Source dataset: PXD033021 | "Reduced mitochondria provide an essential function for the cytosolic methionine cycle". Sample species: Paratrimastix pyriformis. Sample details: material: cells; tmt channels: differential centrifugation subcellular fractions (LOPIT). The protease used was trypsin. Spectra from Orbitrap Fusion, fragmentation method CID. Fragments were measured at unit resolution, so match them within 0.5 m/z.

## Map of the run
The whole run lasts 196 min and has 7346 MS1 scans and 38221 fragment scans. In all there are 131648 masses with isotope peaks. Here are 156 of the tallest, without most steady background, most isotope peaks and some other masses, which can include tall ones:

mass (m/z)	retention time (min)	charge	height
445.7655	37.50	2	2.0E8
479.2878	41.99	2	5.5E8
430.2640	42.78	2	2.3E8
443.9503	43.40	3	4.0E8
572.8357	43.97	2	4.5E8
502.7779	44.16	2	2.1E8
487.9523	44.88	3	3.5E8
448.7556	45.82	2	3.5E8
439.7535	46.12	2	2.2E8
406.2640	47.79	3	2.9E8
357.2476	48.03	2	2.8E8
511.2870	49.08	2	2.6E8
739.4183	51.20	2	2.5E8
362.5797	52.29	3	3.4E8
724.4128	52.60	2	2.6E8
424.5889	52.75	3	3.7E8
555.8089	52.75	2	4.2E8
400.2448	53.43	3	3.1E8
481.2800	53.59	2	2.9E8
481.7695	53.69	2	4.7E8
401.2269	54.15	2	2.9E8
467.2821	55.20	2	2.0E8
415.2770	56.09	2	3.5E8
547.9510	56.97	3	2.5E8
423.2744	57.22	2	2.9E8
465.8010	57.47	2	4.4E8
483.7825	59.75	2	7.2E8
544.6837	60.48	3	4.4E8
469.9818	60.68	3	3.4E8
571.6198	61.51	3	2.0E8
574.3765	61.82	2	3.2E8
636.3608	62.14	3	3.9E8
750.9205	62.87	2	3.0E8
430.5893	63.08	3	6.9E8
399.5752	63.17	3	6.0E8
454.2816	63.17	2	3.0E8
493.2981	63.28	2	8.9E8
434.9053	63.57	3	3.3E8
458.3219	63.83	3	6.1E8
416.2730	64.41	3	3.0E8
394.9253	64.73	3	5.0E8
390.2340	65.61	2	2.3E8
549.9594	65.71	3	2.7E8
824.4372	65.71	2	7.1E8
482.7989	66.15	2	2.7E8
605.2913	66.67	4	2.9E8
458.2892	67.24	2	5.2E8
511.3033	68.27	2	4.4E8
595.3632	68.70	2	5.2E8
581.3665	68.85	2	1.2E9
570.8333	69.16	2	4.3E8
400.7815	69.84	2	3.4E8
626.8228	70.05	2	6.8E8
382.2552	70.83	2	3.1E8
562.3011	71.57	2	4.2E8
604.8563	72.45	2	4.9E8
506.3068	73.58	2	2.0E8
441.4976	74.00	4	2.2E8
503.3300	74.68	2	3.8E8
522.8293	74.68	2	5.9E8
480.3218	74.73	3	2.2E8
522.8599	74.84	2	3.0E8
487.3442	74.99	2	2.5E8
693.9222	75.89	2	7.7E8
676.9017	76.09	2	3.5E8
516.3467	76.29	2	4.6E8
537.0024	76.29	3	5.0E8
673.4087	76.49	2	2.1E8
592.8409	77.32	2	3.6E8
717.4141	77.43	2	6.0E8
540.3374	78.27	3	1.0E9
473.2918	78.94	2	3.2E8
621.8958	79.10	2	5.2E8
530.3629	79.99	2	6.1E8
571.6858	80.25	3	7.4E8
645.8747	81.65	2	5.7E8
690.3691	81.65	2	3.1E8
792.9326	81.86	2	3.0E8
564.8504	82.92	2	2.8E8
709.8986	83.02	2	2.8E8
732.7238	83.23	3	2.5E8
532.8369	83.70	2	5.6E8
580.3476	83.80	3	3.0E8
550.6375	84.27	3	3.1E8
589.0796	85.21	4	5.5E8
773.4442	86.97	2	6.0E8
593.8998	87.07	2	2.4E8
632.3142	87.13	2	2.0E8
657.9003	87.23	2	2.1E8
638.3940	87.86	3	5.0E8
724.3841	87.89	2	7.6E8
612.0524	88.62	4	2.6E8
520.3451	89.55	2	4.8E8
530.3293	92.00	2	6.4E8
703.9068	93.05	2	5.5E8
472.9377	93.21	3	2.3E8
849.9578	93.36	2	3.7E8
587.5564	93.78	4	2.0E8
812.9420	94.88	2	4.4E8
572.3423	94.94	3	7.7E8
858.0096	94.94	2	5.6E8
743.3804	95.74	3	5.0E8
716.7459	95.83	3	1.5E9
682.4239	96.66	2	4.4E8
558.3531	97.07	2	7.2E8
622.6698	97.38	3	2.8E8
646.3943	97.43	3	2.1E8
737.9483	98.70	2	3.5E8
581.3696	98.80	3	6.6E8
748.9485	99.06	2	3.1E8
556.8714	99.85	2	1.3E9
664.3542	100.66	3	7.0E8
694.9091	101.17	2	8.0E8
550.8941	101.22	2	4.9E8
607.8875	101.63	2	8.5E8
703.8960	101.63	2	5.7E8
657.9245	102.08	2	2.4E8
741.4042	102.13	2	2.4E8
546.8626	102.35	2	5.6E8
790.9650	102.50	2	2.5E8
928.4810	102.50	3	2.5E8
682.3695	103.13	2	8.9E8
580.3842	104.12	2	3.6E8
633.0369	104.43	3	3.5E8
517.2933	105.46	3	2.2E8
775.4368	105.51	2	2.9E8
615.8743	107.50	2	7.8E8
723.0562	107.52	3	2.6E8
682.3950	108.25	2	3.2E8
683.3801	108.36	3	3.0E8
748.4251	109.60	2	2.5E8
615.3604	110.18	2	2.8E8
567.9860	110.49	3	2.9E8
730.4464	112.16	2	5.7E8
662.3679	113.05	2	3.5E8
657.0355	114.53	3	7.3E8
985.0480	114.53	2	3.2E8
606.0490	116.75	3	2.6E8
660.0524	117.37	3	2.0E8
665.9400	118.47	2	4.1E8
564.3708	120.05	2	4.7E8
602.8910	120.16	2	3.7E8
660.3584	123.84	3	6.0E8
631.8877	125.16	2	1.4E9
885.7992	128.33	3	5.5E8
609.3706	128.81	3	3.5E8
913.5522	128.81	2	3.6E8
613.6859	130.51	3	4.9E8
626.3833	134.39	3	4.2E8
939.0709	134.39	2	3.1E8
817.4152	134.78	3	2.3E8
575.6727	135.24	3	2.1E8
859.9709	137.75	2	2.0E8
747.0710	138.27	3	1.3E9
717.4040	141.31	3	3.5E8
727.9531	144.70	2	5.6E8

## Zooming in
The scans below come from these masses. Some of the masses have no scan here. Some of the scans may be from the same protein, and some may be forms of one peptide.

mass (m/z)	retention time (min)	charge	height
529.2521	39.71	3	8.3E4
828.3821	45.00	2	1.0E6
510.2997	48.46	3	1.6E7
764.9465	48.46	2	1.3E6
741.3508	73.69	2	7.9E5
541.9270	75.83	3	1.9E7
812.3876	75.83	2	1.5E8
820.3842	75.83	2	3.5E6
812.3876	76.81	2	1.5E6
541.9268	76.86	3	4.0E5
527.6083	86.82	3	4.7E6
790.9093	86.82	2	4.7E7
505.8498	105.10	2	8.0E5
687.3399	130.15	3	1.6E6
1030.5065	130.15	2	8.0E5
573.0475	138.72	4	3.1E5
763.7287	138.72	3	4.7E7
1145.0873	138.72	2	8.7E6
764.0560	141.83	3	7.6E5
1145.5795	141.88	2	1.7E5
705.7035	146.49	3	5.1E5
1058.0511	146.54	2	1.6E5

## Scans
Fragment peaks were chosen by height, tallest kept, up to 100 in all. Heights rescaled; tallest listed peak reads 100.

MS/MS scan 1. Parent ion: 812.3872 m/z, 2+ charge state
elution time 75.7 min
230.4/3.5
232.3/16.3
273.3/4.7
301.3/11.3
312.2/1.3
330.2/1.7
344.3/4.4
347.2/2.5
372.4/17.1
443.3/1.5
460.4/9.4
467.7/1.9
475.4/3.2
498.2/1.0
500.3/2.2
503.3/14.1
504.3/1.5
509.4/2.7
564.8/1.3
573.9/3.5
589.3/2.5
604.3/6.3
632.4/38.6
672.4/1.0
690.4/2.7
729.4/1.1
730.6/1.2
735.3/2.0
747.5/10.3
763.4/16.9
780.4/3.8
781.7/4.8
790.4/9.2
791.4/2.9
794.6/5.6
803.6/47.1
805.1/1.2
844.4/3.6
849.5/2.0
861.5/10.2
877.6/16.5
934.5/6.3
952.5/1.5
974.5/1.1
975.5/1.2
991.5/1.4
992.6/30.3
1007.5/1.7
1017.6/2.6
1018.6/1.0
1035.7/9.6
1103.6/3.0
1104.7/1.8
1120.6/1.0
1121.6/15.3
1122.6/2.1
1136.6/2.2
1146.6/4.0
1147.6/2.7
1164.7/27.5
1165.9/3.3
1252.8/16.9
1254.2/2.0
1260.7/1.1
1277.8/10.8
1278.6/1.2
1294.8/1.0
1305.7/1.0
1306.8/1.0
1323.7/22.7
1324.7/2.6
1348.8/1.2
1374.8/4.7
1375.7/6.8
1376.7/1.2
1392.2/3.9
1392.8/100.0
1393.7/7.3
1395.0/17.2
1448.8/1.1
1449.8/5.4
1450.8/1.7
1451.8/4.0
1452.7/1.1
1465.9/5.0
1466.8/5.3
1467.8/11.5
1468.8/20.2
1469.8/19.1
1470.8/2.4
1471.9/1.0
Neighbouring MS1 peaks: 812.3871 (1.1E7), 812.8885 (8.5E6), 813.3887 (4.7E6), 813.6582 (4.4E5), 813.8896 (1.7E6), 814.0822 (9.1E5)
Fragment annotation:
- 232.3: y2
- 347.2: y3
- 460.4: y4
- 589.3: y5
- 690.4: y6
- 747.5: y7
- 861.5: y8
- 992.6: y9
- 1121.6: y10
- 1252.8: y11
- 1323.7: y12
- 301.3: b1
- 372.4: b2
- 503.3: b3
- 632.4: b4
- 763.4: b5
- 877.6: b6
- 934.5: b7
- 1035.7: b8
- 1164.7: b9
- 1277.8: b10
- 1392.8: b11
- 1449.8: b12
- 844.4: y8-NH3
- 1103.6: y10-H2O
- 1017.6: b8-H2O
- 1146.6: b9-H2O
- 1374.8: b11-H2O
- 1375.7: b11-NH3
- 273.3: a1
- 344.3: a2
- 475.4: a3
- 849.5: a6
- 1136.6: a9
- 803.6: precursor-H2O²⁺
- 504.3: b3 isotope
- 1122.6: y10 isotope
- 1278.6: b10 isotope
- 1324.7: y12 isotope
- 1376.7: b11-NH3 isotope
- 1393.7: b11 isotope
- 1450.8: b12 isotope
Assignment: [TMT6plex]-AAMEMNGTEIDGR (confidence 0.99)
Source protein: RNA binding protein (PAPYR_1901, A0ABQ8UYD9)

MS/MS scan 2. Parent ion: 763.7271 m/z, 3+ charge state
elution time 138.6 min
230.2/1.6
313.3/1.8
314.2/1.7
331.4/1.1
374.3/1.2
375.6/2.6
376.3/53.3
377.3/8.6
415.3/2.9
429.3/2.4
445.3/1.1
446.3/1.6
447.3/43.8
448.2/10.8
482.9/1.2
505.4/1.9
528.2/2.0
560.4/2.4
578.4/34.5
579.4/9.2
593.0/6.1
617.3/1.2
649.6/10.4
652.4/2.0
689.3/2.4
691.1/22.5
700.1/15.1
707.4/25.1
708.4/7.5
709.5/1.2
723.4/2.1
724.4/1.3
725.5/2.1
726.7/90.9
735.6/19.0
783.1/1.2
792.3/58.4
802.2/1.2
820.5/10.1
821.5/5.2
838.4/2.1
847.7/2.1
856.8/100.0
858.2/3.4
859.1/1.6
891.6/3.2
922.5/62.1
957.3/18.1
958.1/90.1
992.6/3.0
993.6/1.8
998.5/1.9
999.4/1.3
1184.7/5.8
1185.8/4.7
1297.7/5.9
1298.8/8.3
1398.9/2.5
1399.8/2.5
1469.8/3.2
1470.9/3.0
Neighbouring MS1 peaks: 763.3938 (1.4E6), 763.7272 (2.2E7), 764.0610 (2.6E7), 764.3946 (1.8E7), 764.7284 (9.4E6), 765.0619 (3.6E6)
Fragment annotation:
- 376.3: y1
- 447.3: y2
- 578.4: y3
- 707.4: y4
- 820.5: y5
- 891.6: y6
- 992.6: y7
- 726.7: y11²⁺
- 652.4: b3
- 723.4: b4
- 838.4: b5
- 1184.7: b8
- 593.0: b8²⁺
- 1297.7: b9
- 649.6: b9²⁺
- 1398.9: b10
- 700.1: b10²⁺
- 1469.8: b11
- 735.6: b11²⁺
- 792.3: b12²⁺
- 856.8: b13²⁺
- 429.3: y2-H2O
- 560.4: y3-H2O
- 689.3: y4-H2O
- 691.1: b10-H2O²⁺
- 957.3: b15²⁺ or y15-H2O²⁺
- 377.3: y1 isotope
- 448.2: y2 isotope
- 579.4: y3 isotope
- 708.4: y4 isotope
- 724.4: b4 isotope
- 993.6: y7 isotope
- 1185.8: b8 isotope
- 1399.8: b10 isotope
- 1470.9: b11 isotope
Assignment: [TMT6plex]-QFFADC[Carbamidomethyl]GEITALEMAK[TMT6plex] (confidence 0.99)
Source protein: RNA binding protein (PAPYR_1901, A0ABQ8UYD9)

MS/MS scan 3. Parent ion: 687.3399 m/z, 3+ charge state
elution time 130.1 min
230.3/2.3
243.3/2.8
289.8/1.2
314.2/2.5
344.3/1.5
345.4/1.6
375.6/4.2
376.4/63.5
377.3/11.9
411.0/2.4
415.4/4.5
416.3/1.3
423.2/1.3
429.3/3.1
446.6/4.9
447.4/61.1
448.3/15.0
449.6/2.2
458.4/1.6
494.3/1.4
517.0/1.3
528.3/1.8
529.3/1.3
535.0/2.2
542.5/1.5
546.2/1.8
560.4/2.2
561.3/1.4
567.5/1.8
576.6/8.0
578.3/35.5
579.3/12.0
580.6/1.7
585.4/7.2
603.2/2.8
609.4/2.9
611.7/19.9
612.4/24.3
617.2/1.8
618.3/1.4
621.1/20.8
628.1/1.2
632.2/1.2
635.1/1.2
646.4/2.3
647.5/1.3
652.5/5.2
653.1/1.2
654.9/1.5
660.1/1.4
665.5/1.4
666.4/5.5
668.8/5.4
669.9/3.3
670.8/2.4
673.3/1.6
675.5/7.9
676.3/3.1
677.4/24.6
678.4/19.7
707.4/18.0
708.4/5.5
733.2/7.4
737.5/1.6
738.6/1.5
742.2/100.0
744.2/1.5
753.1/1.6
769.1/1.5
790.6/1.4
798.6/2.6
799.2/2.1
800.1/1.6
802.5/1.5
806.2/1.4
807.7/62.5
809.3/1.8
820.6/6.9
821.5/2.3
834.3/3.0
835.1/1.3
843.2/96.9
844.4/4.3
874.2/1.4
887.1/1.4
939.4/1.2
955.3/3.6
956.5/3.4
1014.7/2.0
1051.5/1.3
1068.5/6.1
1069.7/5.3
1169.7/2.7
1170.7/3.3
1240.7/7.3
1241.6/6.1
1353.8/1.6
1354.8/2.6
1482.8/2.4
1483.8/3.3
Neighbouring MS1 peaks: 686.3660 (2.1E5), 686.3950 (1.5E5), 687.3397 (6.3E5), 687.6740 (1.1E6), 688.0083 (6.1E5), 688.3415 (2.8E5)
Against scan 2, the neutral mass is about 229.16 Da lighter. The peaks in common include scan 2's y1, y2, y3, y4 and y5. Moved by the same mass, divided by the ion's charge: scan 2's b5 to 609.4, b8 to 955.3, b9 to 1068.5, b9²⁺ to 535.0, b10 to 1169.7.
Fragment annotation:
- 376.4: y1
- 447.4: y2
- 578.3: y3
- 707.4: y4
- 820.6: y5
- 411.0: y5²⁺
- 646.4: y10²⁺
- 609.4: b5
- 955.3: b8
- 1068.5: b9
- 535.0: b9²⁺
- 1169.7: b10
- 585.4: b10²⁺
- 1240.7: b11
- 621.1: b11²⁺
- 677.4: b12²⁺
- 1482.8: b13
- 742.2: b13²⁺
- 807.7: b14²⁺
- 843.2: b15²⁺
- 429.3: y2-H2O
- 560.4: y3-H2O
- 576.6: b10-H2O²⁺
- 611.7: b11-H2O²⁺
- 377.3: y1 isotope
- 448.3: y2 isotope
- 579.3: y3 isotope
- 708.4: y4 isotope
- 821.5: y5 isotope
- 1241.6: b11 isotope
Assignment: QFFADC[Carbamidomethyl]GEITALEMAK[TMT6plex] (confidence 0.99)
Source protein: RNA binding protein (PAPYR_1901, A0ABQ8UYD9)

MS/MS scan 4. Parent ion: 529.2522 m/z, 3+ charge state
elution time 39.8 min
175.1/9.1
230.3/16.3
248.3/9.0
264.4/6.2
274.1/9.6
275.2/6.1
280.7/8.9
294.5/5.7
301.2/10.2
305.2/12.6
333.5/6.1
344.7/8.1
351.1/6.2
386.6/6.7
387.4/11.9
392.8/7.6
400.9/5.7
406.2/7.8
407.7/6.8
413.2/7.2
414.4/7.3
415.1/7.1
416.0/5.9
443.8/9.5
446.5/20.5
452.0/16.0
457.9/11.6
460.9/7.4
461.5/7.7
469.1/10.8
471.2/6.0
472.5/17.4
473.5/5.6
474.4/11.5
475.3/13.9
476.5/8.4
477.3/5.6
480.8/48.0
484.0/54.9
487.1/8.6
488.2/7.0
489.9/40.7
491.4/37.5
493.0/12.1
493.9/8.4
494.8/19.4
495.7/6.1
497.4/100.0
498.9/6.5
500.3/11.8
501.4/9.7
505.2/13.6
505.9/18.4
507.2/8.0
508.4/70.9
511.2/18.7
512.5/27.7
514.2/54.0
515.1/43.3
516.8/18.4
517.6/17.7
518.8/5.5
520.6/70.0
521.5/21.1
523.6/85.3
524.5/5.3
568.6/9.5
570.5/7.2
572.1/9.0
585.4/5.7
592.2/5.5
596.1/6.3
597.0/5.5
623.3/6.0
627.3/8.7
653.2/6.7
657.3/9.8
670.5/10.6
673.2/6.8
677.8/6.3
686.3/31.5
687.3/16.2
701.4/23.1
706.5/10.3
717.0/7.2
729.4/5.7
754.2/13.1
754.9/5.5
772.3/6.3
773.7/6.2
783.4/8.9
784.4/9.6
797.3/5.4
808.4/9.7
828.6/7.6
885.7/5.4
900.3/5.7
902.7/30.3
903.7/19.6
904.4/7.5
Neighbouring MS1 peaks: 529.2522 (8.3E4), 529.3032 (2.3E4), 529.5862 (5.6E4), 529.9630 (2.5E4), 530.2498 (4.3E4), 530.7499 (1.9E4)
Fragment annotation: -
Assignment: no confident match

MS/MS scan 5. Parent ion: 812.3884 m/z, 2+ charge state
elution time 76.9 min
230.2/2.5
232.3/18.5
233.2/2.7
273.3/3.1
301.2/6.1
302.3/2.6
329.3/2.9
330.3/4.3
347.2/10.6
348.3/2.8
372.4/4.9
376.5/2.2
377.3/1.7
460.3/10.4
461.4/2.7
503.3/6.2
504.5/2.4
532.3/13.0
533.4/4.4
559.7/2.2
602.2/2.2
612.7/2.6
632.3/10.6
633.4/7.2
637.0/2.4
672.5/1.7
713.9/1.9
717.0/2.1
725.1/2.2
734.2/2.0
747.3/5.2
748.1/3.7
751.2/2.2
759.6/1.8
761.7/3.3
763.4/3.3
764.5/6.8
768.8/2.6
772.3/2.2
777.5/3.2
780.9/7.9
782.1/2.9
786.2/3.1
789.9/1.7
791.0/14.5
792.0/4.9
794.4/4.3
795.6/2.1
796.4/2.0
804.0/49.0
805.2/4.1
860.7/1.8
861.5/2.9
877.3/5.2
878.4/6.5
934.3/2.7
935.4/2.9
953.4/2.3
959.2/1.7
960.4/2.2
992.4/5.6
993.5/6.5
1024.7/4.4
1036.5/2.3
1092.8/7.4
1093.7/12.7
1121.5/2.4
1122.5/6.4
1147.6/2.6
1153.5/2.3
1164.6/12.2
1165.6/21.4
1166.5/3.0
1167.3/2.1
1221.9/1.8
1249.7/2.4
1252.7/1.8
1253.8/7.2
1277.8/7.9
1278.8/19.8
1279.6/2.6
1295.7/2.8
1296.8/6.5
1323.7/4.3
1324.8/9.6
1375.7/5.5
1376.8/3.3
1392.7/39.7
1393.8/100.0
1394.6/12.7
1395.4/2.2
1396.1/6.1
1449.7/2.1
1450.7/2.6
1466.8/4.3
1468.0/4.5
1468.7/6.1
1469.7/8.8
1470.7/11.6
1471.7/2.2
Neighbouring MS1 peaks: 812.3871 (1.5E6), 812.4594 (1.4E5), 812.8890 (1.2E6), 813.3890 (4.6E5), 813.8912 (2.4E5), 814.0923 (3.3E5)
The same precursor as scan 1. Recurring here: scan 1's y2, y3, y4, y7, y8, y9, y10 and y12.
Fragment annotation:
- 232.3: y2
- 347.2: y3
- 460.3: y4
- 747.3: y7
- 861.5: y8
- 992.4: y9
- 1121.5: y10
- 1323.7: y12
- 301.2: b1
- 372.4: b2
- 503.3: b3
- 632.3: b4
- 763.4: b5
- 877.3: b6
- 1164.6: b9
- 1277.8: b10
- 1392.7: b11
- 1449.7: b12
- 329.3: y3-H2O
- 672.5: y6-H2O
- 1147.6: b9-NH3
- 1375.7: b11-NH3
- 273.3: a1
- 461.4: y4 isotope
- 1376.8: b11-NH3 isotope
Assignment: [TMT6plex]-AAMEMNGTEIDGR (confidence 0.99)
Source protein: RNA binding protein (PAPYR_1901, A0ABQ8UYD9)

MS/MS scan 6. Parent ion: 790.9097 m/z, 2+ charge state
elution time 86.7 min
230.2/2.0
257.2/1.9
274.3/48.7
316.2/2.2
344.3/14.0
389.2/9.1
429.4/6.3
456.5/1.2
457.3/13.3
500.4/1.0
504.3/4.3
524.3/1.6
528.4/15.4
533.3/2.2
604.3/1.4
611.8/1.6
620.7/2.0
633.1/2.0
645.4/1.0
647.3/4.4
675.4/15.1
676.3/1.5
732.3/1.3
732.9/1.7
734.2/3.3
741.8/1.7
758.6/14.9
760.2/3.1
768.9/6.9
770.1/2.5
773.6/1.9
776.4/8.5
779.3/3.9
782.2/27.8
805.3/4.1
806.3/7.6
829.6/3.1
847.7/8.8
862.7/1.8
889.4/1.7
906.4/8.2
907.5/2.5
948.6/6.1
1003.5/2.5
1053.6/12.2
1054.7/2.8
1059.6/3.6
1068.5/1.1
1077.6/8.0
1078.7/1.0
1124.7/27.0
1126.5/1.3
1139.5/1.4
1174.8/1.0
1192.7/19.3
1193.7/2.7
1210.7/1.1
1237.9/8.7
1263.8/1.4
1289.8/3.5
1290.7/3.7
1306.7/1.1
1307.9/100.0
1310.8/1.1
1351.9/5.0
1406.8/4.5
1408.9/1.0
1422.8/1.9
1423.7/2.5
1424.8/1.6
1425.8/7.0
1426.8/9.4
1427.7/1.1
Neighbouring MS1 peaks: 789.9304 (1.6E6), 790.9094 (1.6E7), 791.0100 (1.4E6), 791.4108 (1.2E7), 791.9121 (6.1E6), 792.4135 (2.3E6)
Fragment annotation:
- 274.3: y2
- 389.2: y3
- 504.3: y4
- 734.2: y6
- 805.3: y7
- 906.4: y8
- 1053.6: y9
- 1124.7: y10
- 1237.9: y11
- 344.3: b1
- 457.3: b2
- 528.4: b3
- 675.4: b4
- 776.4: b5
- 847.7: b6
- 948.6: b7
- 1077.6: b8
- 1192.7: b9
- 1307.9: b10
- 1406.8: b11
- 758.6: b5-H2O
- 829.6: b6-H2O
- 1059.6: b8-H2O
- 1289.8: b10-H2O
- 1290.7: b10-NH3
- 316.2: a1
- 429.4: a2
- 782.2: precursor-H2O²⁺
- 676.3: b4 isotope
- 907.5: y8 isotope
- 1054.7: y9 isotope
- 1078.7: b8 isotope
- 1193.7: b9 isotope
Assignment: [TMT6plex]-NIAFTATEDDVR (confidence 0.99)
Source protein: RNA binding protein (PAPYR_1901, A0ABQ8UYD9)

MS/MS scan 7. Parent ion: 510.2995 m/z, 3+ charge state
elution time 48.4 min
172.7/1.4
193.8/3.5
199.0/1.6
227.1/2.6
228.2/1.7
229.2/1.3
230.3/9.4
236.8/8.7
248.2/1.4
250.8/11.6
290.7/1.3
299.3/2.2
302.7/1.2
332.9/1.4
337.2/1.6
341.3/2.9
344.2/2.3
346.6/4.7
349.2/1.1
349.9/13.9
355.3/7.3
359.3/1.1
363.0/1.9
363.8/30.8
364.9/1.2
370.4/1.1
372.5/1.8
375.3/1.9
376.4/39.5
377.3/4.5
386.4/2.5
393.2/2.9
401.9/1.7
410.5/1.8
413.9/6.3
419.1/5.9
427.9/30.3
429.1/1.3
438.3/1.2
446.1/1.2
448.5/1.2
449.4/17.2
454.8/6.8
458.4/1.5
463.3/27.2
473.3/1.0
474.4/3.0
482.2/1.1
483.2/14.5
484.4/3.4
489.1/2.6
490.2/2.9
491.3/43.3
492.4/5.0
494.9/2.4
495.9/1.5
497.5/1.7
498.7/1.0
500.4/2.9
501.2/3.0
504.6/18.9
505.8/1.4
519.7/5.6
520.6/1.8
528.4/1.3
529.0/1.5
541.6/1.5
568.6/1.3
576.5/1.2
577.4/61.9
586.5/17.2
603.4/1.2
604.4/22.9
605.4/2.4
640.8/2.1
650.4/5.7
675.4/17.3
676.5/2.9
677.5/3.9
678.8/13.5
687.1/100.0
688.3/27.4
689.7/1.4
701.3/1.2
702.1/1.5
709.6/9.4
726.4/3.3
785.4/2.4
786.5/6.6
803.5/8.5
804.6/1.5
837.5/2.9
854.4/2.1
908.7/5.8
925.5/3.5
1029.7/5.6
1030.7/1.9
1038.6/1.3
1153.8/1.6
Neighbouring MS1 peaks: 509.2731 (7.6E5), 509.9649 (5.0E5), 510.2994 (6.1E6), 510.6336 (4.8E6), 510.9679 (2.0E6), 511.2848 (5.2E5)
Fragment annotation:
- 376.4: y1
- 491.3: y2
- 604.4: y3
- 675.4: y4
- 803.5: y5
- 1029.7: y7
- 386.4: b1
- 193.8: b1²⁺
- 500.4: b2
- 250.8: b2²⁺
- 299.3: b3²⁺
- 726.4: b4
- 363.8: b4²⁺
- 854.4: b5
- 427.9: b5²⁺
- 925.5: b6
- 463.3: b6²⁺
- 519.7: b7²⁺
- 577.4: b8²⁺
- 586.5: y3-H2O
- 393.2: y5-H2O²⁺
- 483.2: b2-NH3
- 837.5: b5-NH3
- 504.6: precursor-H2O³⁺
- 377.3: y1 isotope
- 484.4: b2-NH3 isotope
- 492.4: y2 isotope
- 605.4: y3 isotope
- 676.5: y4 isotope
- 804.6: y5 isotope
- 1030.7: y7 isotope
Assignment: [TMT6plex]-RNPEQAIDK[TMT6plex] (confidence 0.99)
Source protein: RNA binding protein (PAPYR_1901, A0ABQ8UYD9)

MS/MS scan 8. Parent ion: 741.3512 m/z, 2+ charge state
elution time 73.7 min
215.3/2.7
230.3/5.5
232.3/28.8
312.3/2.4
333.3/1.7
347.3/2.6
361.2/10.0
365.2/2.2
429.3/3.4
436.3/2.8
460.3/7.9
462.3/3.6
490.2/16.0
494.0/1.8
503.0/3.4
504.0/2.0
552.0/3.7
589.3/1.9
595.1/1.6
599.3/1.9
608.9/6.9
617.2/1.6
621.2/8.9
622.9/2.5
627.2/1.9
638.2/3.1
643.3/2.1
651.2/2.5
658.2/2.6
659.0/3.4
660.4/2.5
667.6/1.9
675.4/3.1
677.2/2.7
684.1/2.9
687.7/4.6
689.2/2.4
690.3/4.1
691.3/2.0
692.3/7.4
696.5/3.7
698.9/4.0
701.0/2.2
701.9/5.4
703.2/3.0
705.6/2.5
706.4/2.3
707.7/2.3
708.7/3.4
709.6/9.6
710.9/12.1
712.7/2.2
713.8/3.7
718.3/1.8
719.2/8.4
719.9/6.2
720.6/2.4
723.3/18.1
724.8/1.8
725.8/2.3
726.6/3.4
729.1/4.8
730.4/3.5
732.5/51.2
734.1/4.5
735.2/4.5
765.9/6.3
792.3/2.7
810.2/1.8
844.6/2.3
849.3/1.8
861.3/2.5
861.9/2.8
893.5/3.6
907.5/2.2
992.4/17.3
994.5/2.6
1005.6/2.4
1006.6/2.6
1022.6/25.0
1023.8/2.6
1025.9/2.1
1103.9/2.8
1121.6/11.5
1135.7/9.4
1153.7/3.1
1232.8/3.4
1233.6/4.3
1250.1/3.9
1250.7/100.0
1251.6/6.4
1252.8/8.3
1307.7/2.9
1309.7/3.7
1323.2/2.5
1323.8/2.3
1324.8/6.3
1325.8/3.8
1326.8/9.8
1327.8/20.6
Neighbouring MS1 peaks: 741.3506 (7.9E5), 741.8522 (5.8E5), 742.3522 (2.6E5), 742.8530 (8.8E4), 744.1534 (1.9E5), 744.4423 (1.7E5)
Against scan 1, this peptide measures about 142.07 Da lighter. The peaks in common include that scan's y2, y3, y4, y6, y9 and y10. Moved by the same mass: that scan's b3 to 361.2 (b1 here), b4 to 490.2 (b2 here), b5 to 621.2 (b3 here), b7 to 792.3 (b5 here), b8 to 893.5 (b6 here).
Fragment annotation:
- 232.3: y2
- 347.3: y3
- 460.3: y4
- 690.3: y6
- 992.4: y9
- 1121.6: y10
- 361.2: b1
- 490.2: b2
- 621.2: b3
- 792.3: b5
- 893.5: b6
- 1022.6: b7
- 1135.7: b8
- 1250.7: b9
- 1307.7: b10
- 730.4: y7-NH3
- 718.3: b4-NH3
- 1233.6: b9-NH3
- 333.3: a1
- 462.3: a2
- 732.5: precursor-H2O²⁺
- 691.3: y6 isotope
- 1251.6: b9 isotope
Assignment: [TMT6plex]-MEMNGTEIDGR (confidence 0.99)
Source protein: RNA binding protein (PAPYR_1901, A0ABQ8UYD9)

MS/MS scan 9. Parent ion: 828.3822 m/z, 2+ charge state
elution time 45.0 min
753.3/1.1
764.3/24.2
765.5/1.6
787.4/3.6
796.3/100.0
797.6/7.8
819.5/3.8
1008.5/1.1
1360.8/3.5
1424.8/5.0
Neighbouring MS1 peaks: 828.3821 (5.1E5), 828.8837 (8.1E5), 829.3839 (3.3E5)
Fragment annotation:
- 1424.8: b11
- 819.5: precursor-H2O²⁺
Assignment: [TMT6plex]-AAM[Oxidation]EM[Oxidation]NGTEIDGR (confidence 0.60)
Source protein: RNA binding protein (PAPYR_1901, A0ABQ8UYD9), if the peptide is right

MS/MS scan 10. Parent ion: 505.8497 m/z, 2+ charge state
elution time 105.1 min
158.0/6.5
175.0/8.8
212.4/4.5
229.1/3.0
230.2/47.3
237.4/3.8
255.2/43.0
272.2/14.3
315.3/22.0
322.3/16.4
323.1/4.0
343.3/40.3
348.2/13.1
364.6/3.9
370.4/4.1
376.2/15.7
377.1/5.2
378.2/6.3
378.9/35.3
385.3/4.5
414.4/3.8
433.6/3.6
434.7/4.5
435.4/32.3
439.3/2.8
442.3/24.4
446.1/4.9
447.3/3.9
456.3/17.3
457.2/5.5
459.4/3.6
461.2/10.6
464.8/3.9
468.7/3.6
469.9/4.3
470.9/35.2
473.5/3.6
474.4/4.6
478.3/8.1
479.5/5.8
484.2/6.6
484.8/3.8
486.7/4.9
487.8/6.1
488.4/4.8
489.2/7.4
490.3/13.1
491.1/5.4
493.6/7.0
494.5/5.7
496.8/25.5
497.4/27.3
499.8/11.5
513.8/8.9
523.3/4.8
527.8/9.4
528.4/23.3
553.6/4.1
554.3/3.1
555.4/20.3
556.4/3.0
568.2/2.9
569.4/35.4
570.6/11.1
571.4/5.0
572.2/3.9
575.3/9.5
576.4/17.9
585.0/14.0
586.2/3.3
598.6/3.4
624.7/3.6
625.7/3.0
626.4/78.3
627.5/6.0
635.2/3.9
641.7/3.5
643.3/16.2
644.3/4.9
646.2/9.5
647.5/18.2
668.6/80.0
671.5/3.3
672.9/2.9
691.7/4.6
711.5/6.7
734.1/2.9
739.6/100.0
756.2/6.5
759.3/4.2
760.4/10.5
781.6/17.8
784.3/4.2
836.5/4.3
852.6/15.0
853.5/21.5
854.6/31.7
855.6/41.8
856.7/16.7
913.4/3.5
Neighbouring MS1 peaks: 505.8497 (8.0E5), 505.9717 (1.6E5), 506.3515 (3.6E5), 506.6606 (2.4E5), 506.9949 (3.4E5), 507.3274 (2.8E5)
Fragment annotation:
- 175.0: y1
- 272.2: y2
- 385.3: y3
- 456.3: y4
- 569.4: y5
- 668.6: y6
- 343.3: b1
- 442.3: b2
- 555.4: b3
- 626.4: b4
- 739.6: b5
- 255.2: y2-NH3
- 439.3: y4-NH3
- 315.3: a1
- 414.4: a2
- 496.8: precursor-H2O²⁺
- 457.2: y4 isotope
- 556.4: b3 isotope
- 627.5: b4 isotope
Assignment: [TMT6plex]-IVLAIPR (confidence 0.45); else [TMT6plex]-LVLALPR (confidence 0.45)
Source protein: Uncharacterized protein (PAPYR_3380, A0ABQ8UUF4)

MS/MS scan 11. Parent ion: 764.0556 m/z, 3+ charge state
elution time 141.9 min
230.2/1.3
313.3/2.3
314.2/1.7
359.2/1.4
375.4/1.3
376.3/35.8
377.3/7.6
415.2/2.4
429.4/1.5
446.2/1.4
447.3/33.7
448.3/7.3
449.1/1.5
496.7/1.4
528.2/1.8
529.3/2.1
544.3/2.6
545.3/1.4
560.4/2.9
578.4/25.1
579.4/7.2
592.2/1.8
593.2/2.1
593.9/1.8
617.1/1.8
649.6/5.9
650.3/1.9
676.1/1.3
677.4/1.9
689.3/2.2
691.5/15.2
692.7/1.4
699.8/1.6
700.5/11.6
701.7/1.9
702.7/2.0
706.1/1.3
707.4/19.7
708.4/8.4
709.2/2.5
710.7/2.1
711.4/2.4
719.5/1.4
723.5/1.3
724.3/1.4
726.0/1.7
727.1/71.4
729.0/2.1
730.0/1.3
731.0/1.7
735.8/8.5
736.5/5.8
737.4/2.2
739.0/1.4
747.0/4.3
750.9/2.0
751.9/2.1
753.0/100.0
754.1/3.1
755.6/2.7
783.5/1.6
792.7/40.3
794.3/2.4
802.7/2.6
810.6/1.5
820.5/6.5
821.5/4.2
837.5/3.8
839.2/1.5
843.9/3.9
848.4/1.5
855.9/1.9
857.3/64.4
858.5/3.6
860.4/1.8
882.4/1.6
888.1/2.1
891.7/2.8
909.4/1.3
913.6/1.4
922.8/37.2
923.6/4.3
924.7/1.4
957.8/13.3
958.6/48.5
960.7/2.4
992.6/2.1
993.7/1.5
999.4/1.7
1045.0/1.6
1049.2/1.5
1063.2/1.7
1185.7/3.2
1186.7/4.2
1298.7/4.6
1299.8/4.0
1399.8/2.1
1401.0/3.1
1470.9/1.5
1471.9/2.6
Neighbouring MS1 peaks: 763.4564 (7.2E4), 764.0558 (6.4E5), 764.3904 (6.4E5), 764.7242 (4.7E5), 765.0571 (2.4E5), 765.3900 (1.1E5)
Against scan 2, this peptide measures about 0.99 Da heavier. Shared peaks include that scan's b13²⁺, y1, y2, y3, y4, y5, y6 and y7.
Fragment annotation:
- 376.3: y1
- 447.3: y2
- 578.4: y3
- 707.4: y4
- 820.5: y5
- 891.7: y6
- 992.6: y7
- 593.2: b8²⁺
- 1298.7: b9
- 700.5: b10²⁺
- 735.8: b11²⁺
- 792.7: b12²⁺
- 857.3: b13²⁺
- 922.8: b14²⁺
- 560.4: y3-H2O
- 689.3: y4-H2O
- 544.3: y8-H2O²⁺
- 691.5: b10-H2O²⁺
- 957.8: b15²⁺ or y15-H2O²⁺
- 377.3: y1 isotope
- 448.3: y2 isotope
- 579.4: y3 isotope
- 708.4: y4 isotope
- 993.7: y7 isotope
- 1299.8: b9 isotope
Assignment: [TMT6plex]-Q[Deamidated]FFADC[Carbamidomethyl]GEITALEMAK[TMT6plex] (confidence 0.98)
Source protein: RNA binding protein (PAPYR_1901, A0ABQ8UYD9)

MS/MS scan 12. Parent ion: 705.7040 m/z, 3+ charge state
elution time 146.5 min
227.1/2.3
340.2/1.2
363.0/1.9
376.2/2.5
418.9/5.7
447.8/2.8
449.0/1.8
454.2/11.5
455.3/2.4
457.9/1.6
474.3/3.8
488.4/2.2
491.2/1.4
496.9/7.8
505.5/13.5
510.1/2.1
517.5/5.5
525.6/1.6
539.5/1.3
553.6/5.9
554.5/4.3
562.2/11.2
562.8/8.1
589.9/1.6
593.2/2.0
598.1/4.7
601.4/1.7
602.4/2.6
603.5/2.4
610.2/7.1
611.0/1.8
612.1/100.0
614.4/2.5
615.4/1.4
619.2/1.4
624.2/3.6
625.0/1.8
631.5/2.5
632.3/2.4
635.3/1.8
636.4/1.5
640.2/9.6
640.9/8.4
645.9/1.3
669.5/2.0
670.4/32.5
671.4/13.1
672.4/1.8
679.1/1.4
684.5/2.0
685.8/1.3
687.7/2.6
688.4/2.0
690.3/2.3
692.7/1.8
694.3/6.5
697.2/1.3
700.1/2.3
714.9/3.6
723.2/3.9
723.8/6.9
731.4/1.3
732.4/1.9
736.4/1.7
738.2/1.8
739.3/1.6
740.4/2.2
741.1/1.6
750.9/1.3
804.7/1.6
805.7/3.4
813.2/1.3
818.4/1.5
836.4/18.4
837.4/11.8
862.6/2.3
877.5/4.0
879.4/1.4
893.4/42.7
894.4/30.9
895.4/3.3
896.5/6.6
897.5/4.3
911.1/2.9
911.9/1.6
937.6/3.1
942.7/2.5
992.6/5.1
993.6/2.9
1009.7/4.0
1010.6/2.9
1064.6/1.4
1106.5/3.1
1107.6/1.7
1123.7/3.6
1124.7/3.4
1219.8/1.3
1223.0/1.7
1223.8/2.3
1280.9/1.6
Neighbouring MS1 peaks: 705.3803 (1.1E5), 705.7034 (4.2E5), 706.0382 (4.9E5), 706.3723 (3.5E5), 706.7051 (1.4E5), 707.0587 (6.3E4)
Fragment annotation:
- 836.4: y8
- 893.4: y9
- 496.9: y10²⁺
- 1106.5: y11
- 610.2: y12²⁺
- 474.3: b2
- 670.4: b4
- 896.5: b6
- 1009.7: b7
- 505.5: b7²⁺
- 1123.7: b8
- 562.2: b8²⁺
- 612.1: b9²⁺
- 640.2: b10²⁺
- 671.4: b4 isotope
- 837.4: y8 isotope
- 894.4: y9 isotope
- 897.5: b6 isotope
- 1010.6: b7 isotope
- 1107.6: y11 isotope
Assignment: [TMT6plex]-MLPVPEINVGPDGGFMGR (confidence 0.99)
Source protein: Leucine-rich repeat-containing protein 16 (PAPYR_6690, A0ABQ8UJY2)

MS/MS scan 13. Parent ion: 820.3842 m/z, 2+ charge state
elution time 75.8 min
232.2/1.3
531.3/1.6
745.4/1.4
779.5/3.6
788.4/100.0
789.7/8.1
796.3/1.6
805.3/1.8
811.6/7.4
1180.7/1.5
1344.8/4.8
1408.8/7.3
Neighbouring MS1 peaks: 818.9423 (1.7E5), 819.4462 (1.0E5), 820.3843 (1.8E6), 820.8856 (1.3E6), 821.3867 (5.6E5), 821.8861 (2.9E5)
Fragment annotation:
- 232.2: y2
- 779.5: b5
- 1180.7: b9
- 1408.8: b11
- 811.6: precursor-H2O²⁺
Assignment: [TMT6plex]-AAM[Oxidation]EMNGTEIDGR (confidence 0.50); else [TMT6plex]-AAMEM[Oxidation]NGTEIDGR (confidence 0.40)
Source protein: RNA binding protein (PAPYR_1901, A0ABQ8UYD9)

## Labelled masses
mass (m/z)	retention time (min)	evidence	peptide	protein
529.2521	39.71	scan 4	no label	-
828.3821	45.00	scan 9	[TMT6plex]-AAM[Oxidation]EM[Oxidation]NGTEIDGR (uncertain)	RNA binding protein (A0ABQ8UYD9), if the peptide is right
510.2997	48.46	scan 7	[TMT6plex]-RNPEQAIDK[TMT6plex]	RNA binding protein (A0ABQ8UYD9)
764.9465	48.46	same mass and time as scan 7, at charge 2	[TMT6plex]-RNPEQAIDK[TMT6plex]	RNA binding protein (A0ABQ8UYD9)
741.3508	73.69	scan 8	[TMT6plex]-MEMNGTEIDGR	RNA binding protein (A0ABQ8UYD9)
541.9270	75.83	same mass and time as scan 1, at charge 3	[TMT6plex]-AAMEMNGTEIDGR	RNA binding protein (A0ABQ8UYD9)
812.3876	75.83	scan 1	[TMT6plex]-AAMEMNGTEIDGR	RNA binding protein (A0ABQ8UYD9)
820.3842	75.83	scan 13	[TMT6plex]-AAM[Oxidation]EMNGTEIDGR (site uncertain)	RNA binding protein (A0ABQ8UYD9)
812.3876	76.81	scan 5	[TMT6plex]-AAMEMNGTEIDGR	RNA binding protein (A0ABQ8UYD9)
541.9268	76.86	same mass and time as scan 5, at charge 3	[TMT6plex]-AAMEMNGTEIDGR	RNA binding protein (A0ABQ8UYD9)
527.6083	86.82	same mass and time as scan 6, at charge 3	[TMT6plex]-NIAFTATEDDVR	RNA binding protein (A0ABQ8UYD9)
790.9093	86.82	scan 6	[TMT6plex]-NIAFTATEDDVR	RNA binding protein (A0ABQ8UYD9)
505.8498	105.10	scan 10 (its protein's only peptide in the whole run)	[TMT6plex]-IVLAIPR (I or L uncertain)	Uncharacterized protein (A0ABQ8UUF4) (rests on one peptide)
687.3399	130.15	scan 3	QFFADC[Carbamidomethyl]GEITALEMAK[TMT6plex]	RNA binding protein (A0ABQ8UYD9)
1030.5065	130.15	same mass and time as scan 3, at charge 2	QFFADC[Carbamidomethyl]GEITALEMAK[TMT6plex]	RNA binding protein (A0ABQ8UYD9)
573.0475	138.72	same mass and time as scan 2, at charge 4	[TMT6plex]-QFFADC[Carbamidomethyl]GEITALEMAK[TMT6plex]	RNA binding protein (A0ABQ8UYD9)
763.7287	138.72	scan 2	[TMT6plex]-QFFADC[Carbamidomethyl]GEITALEMAK[TMT6plex]	RNA binding protein (A0ABQ8UYD9)
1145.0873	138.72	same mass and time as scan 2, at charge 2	[TMT6plex]-QFFADC[Carbamidomethyl]GEITALEMAK[TMT6plex]	RNA binding protein (A0ABQ8UYD9)
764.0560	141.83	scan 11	[TMT6plex]-Q[Deamidated]FFADC[Carbamidomethyl]GEITALEMAK[TMT6plex]	RNA binding protein (A0ABQ8UYD9)
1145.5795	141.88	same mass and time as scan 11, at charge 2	[TMT6plex]-Q[Deamidated]FFADC[Carbamidomethyl]GEITALEMAK[TMT6plex]	RNA binding protein (A0ABQ8UYD9)
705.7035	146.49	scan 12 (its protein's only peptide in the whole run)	[TMT6plex]-MLPVPEINVGPDGGFMGR	Leucine-rich repeat-containing protein 16 (A0ABQ8UJY2) (rests on one peptide)
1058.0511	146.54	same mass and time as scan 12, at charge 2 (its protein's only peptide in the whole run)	[TMT6plex]-MLPVPEINVGPDGGFMGR	Leucine-rich repeat-containing protein 16 (A0ABQ8UJY2) (rests on one peptide)

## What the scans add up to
- Scans 1, 2, 3, 5, 6, 7, 8, 11 and 13: 5 peptides of RNA binding protein (PAPYR_1901, A0ABQ8UYD9). These scans cover residues 4-12, 118-145 and 250-262 of its 358 residues. Scan 9 may belong here too.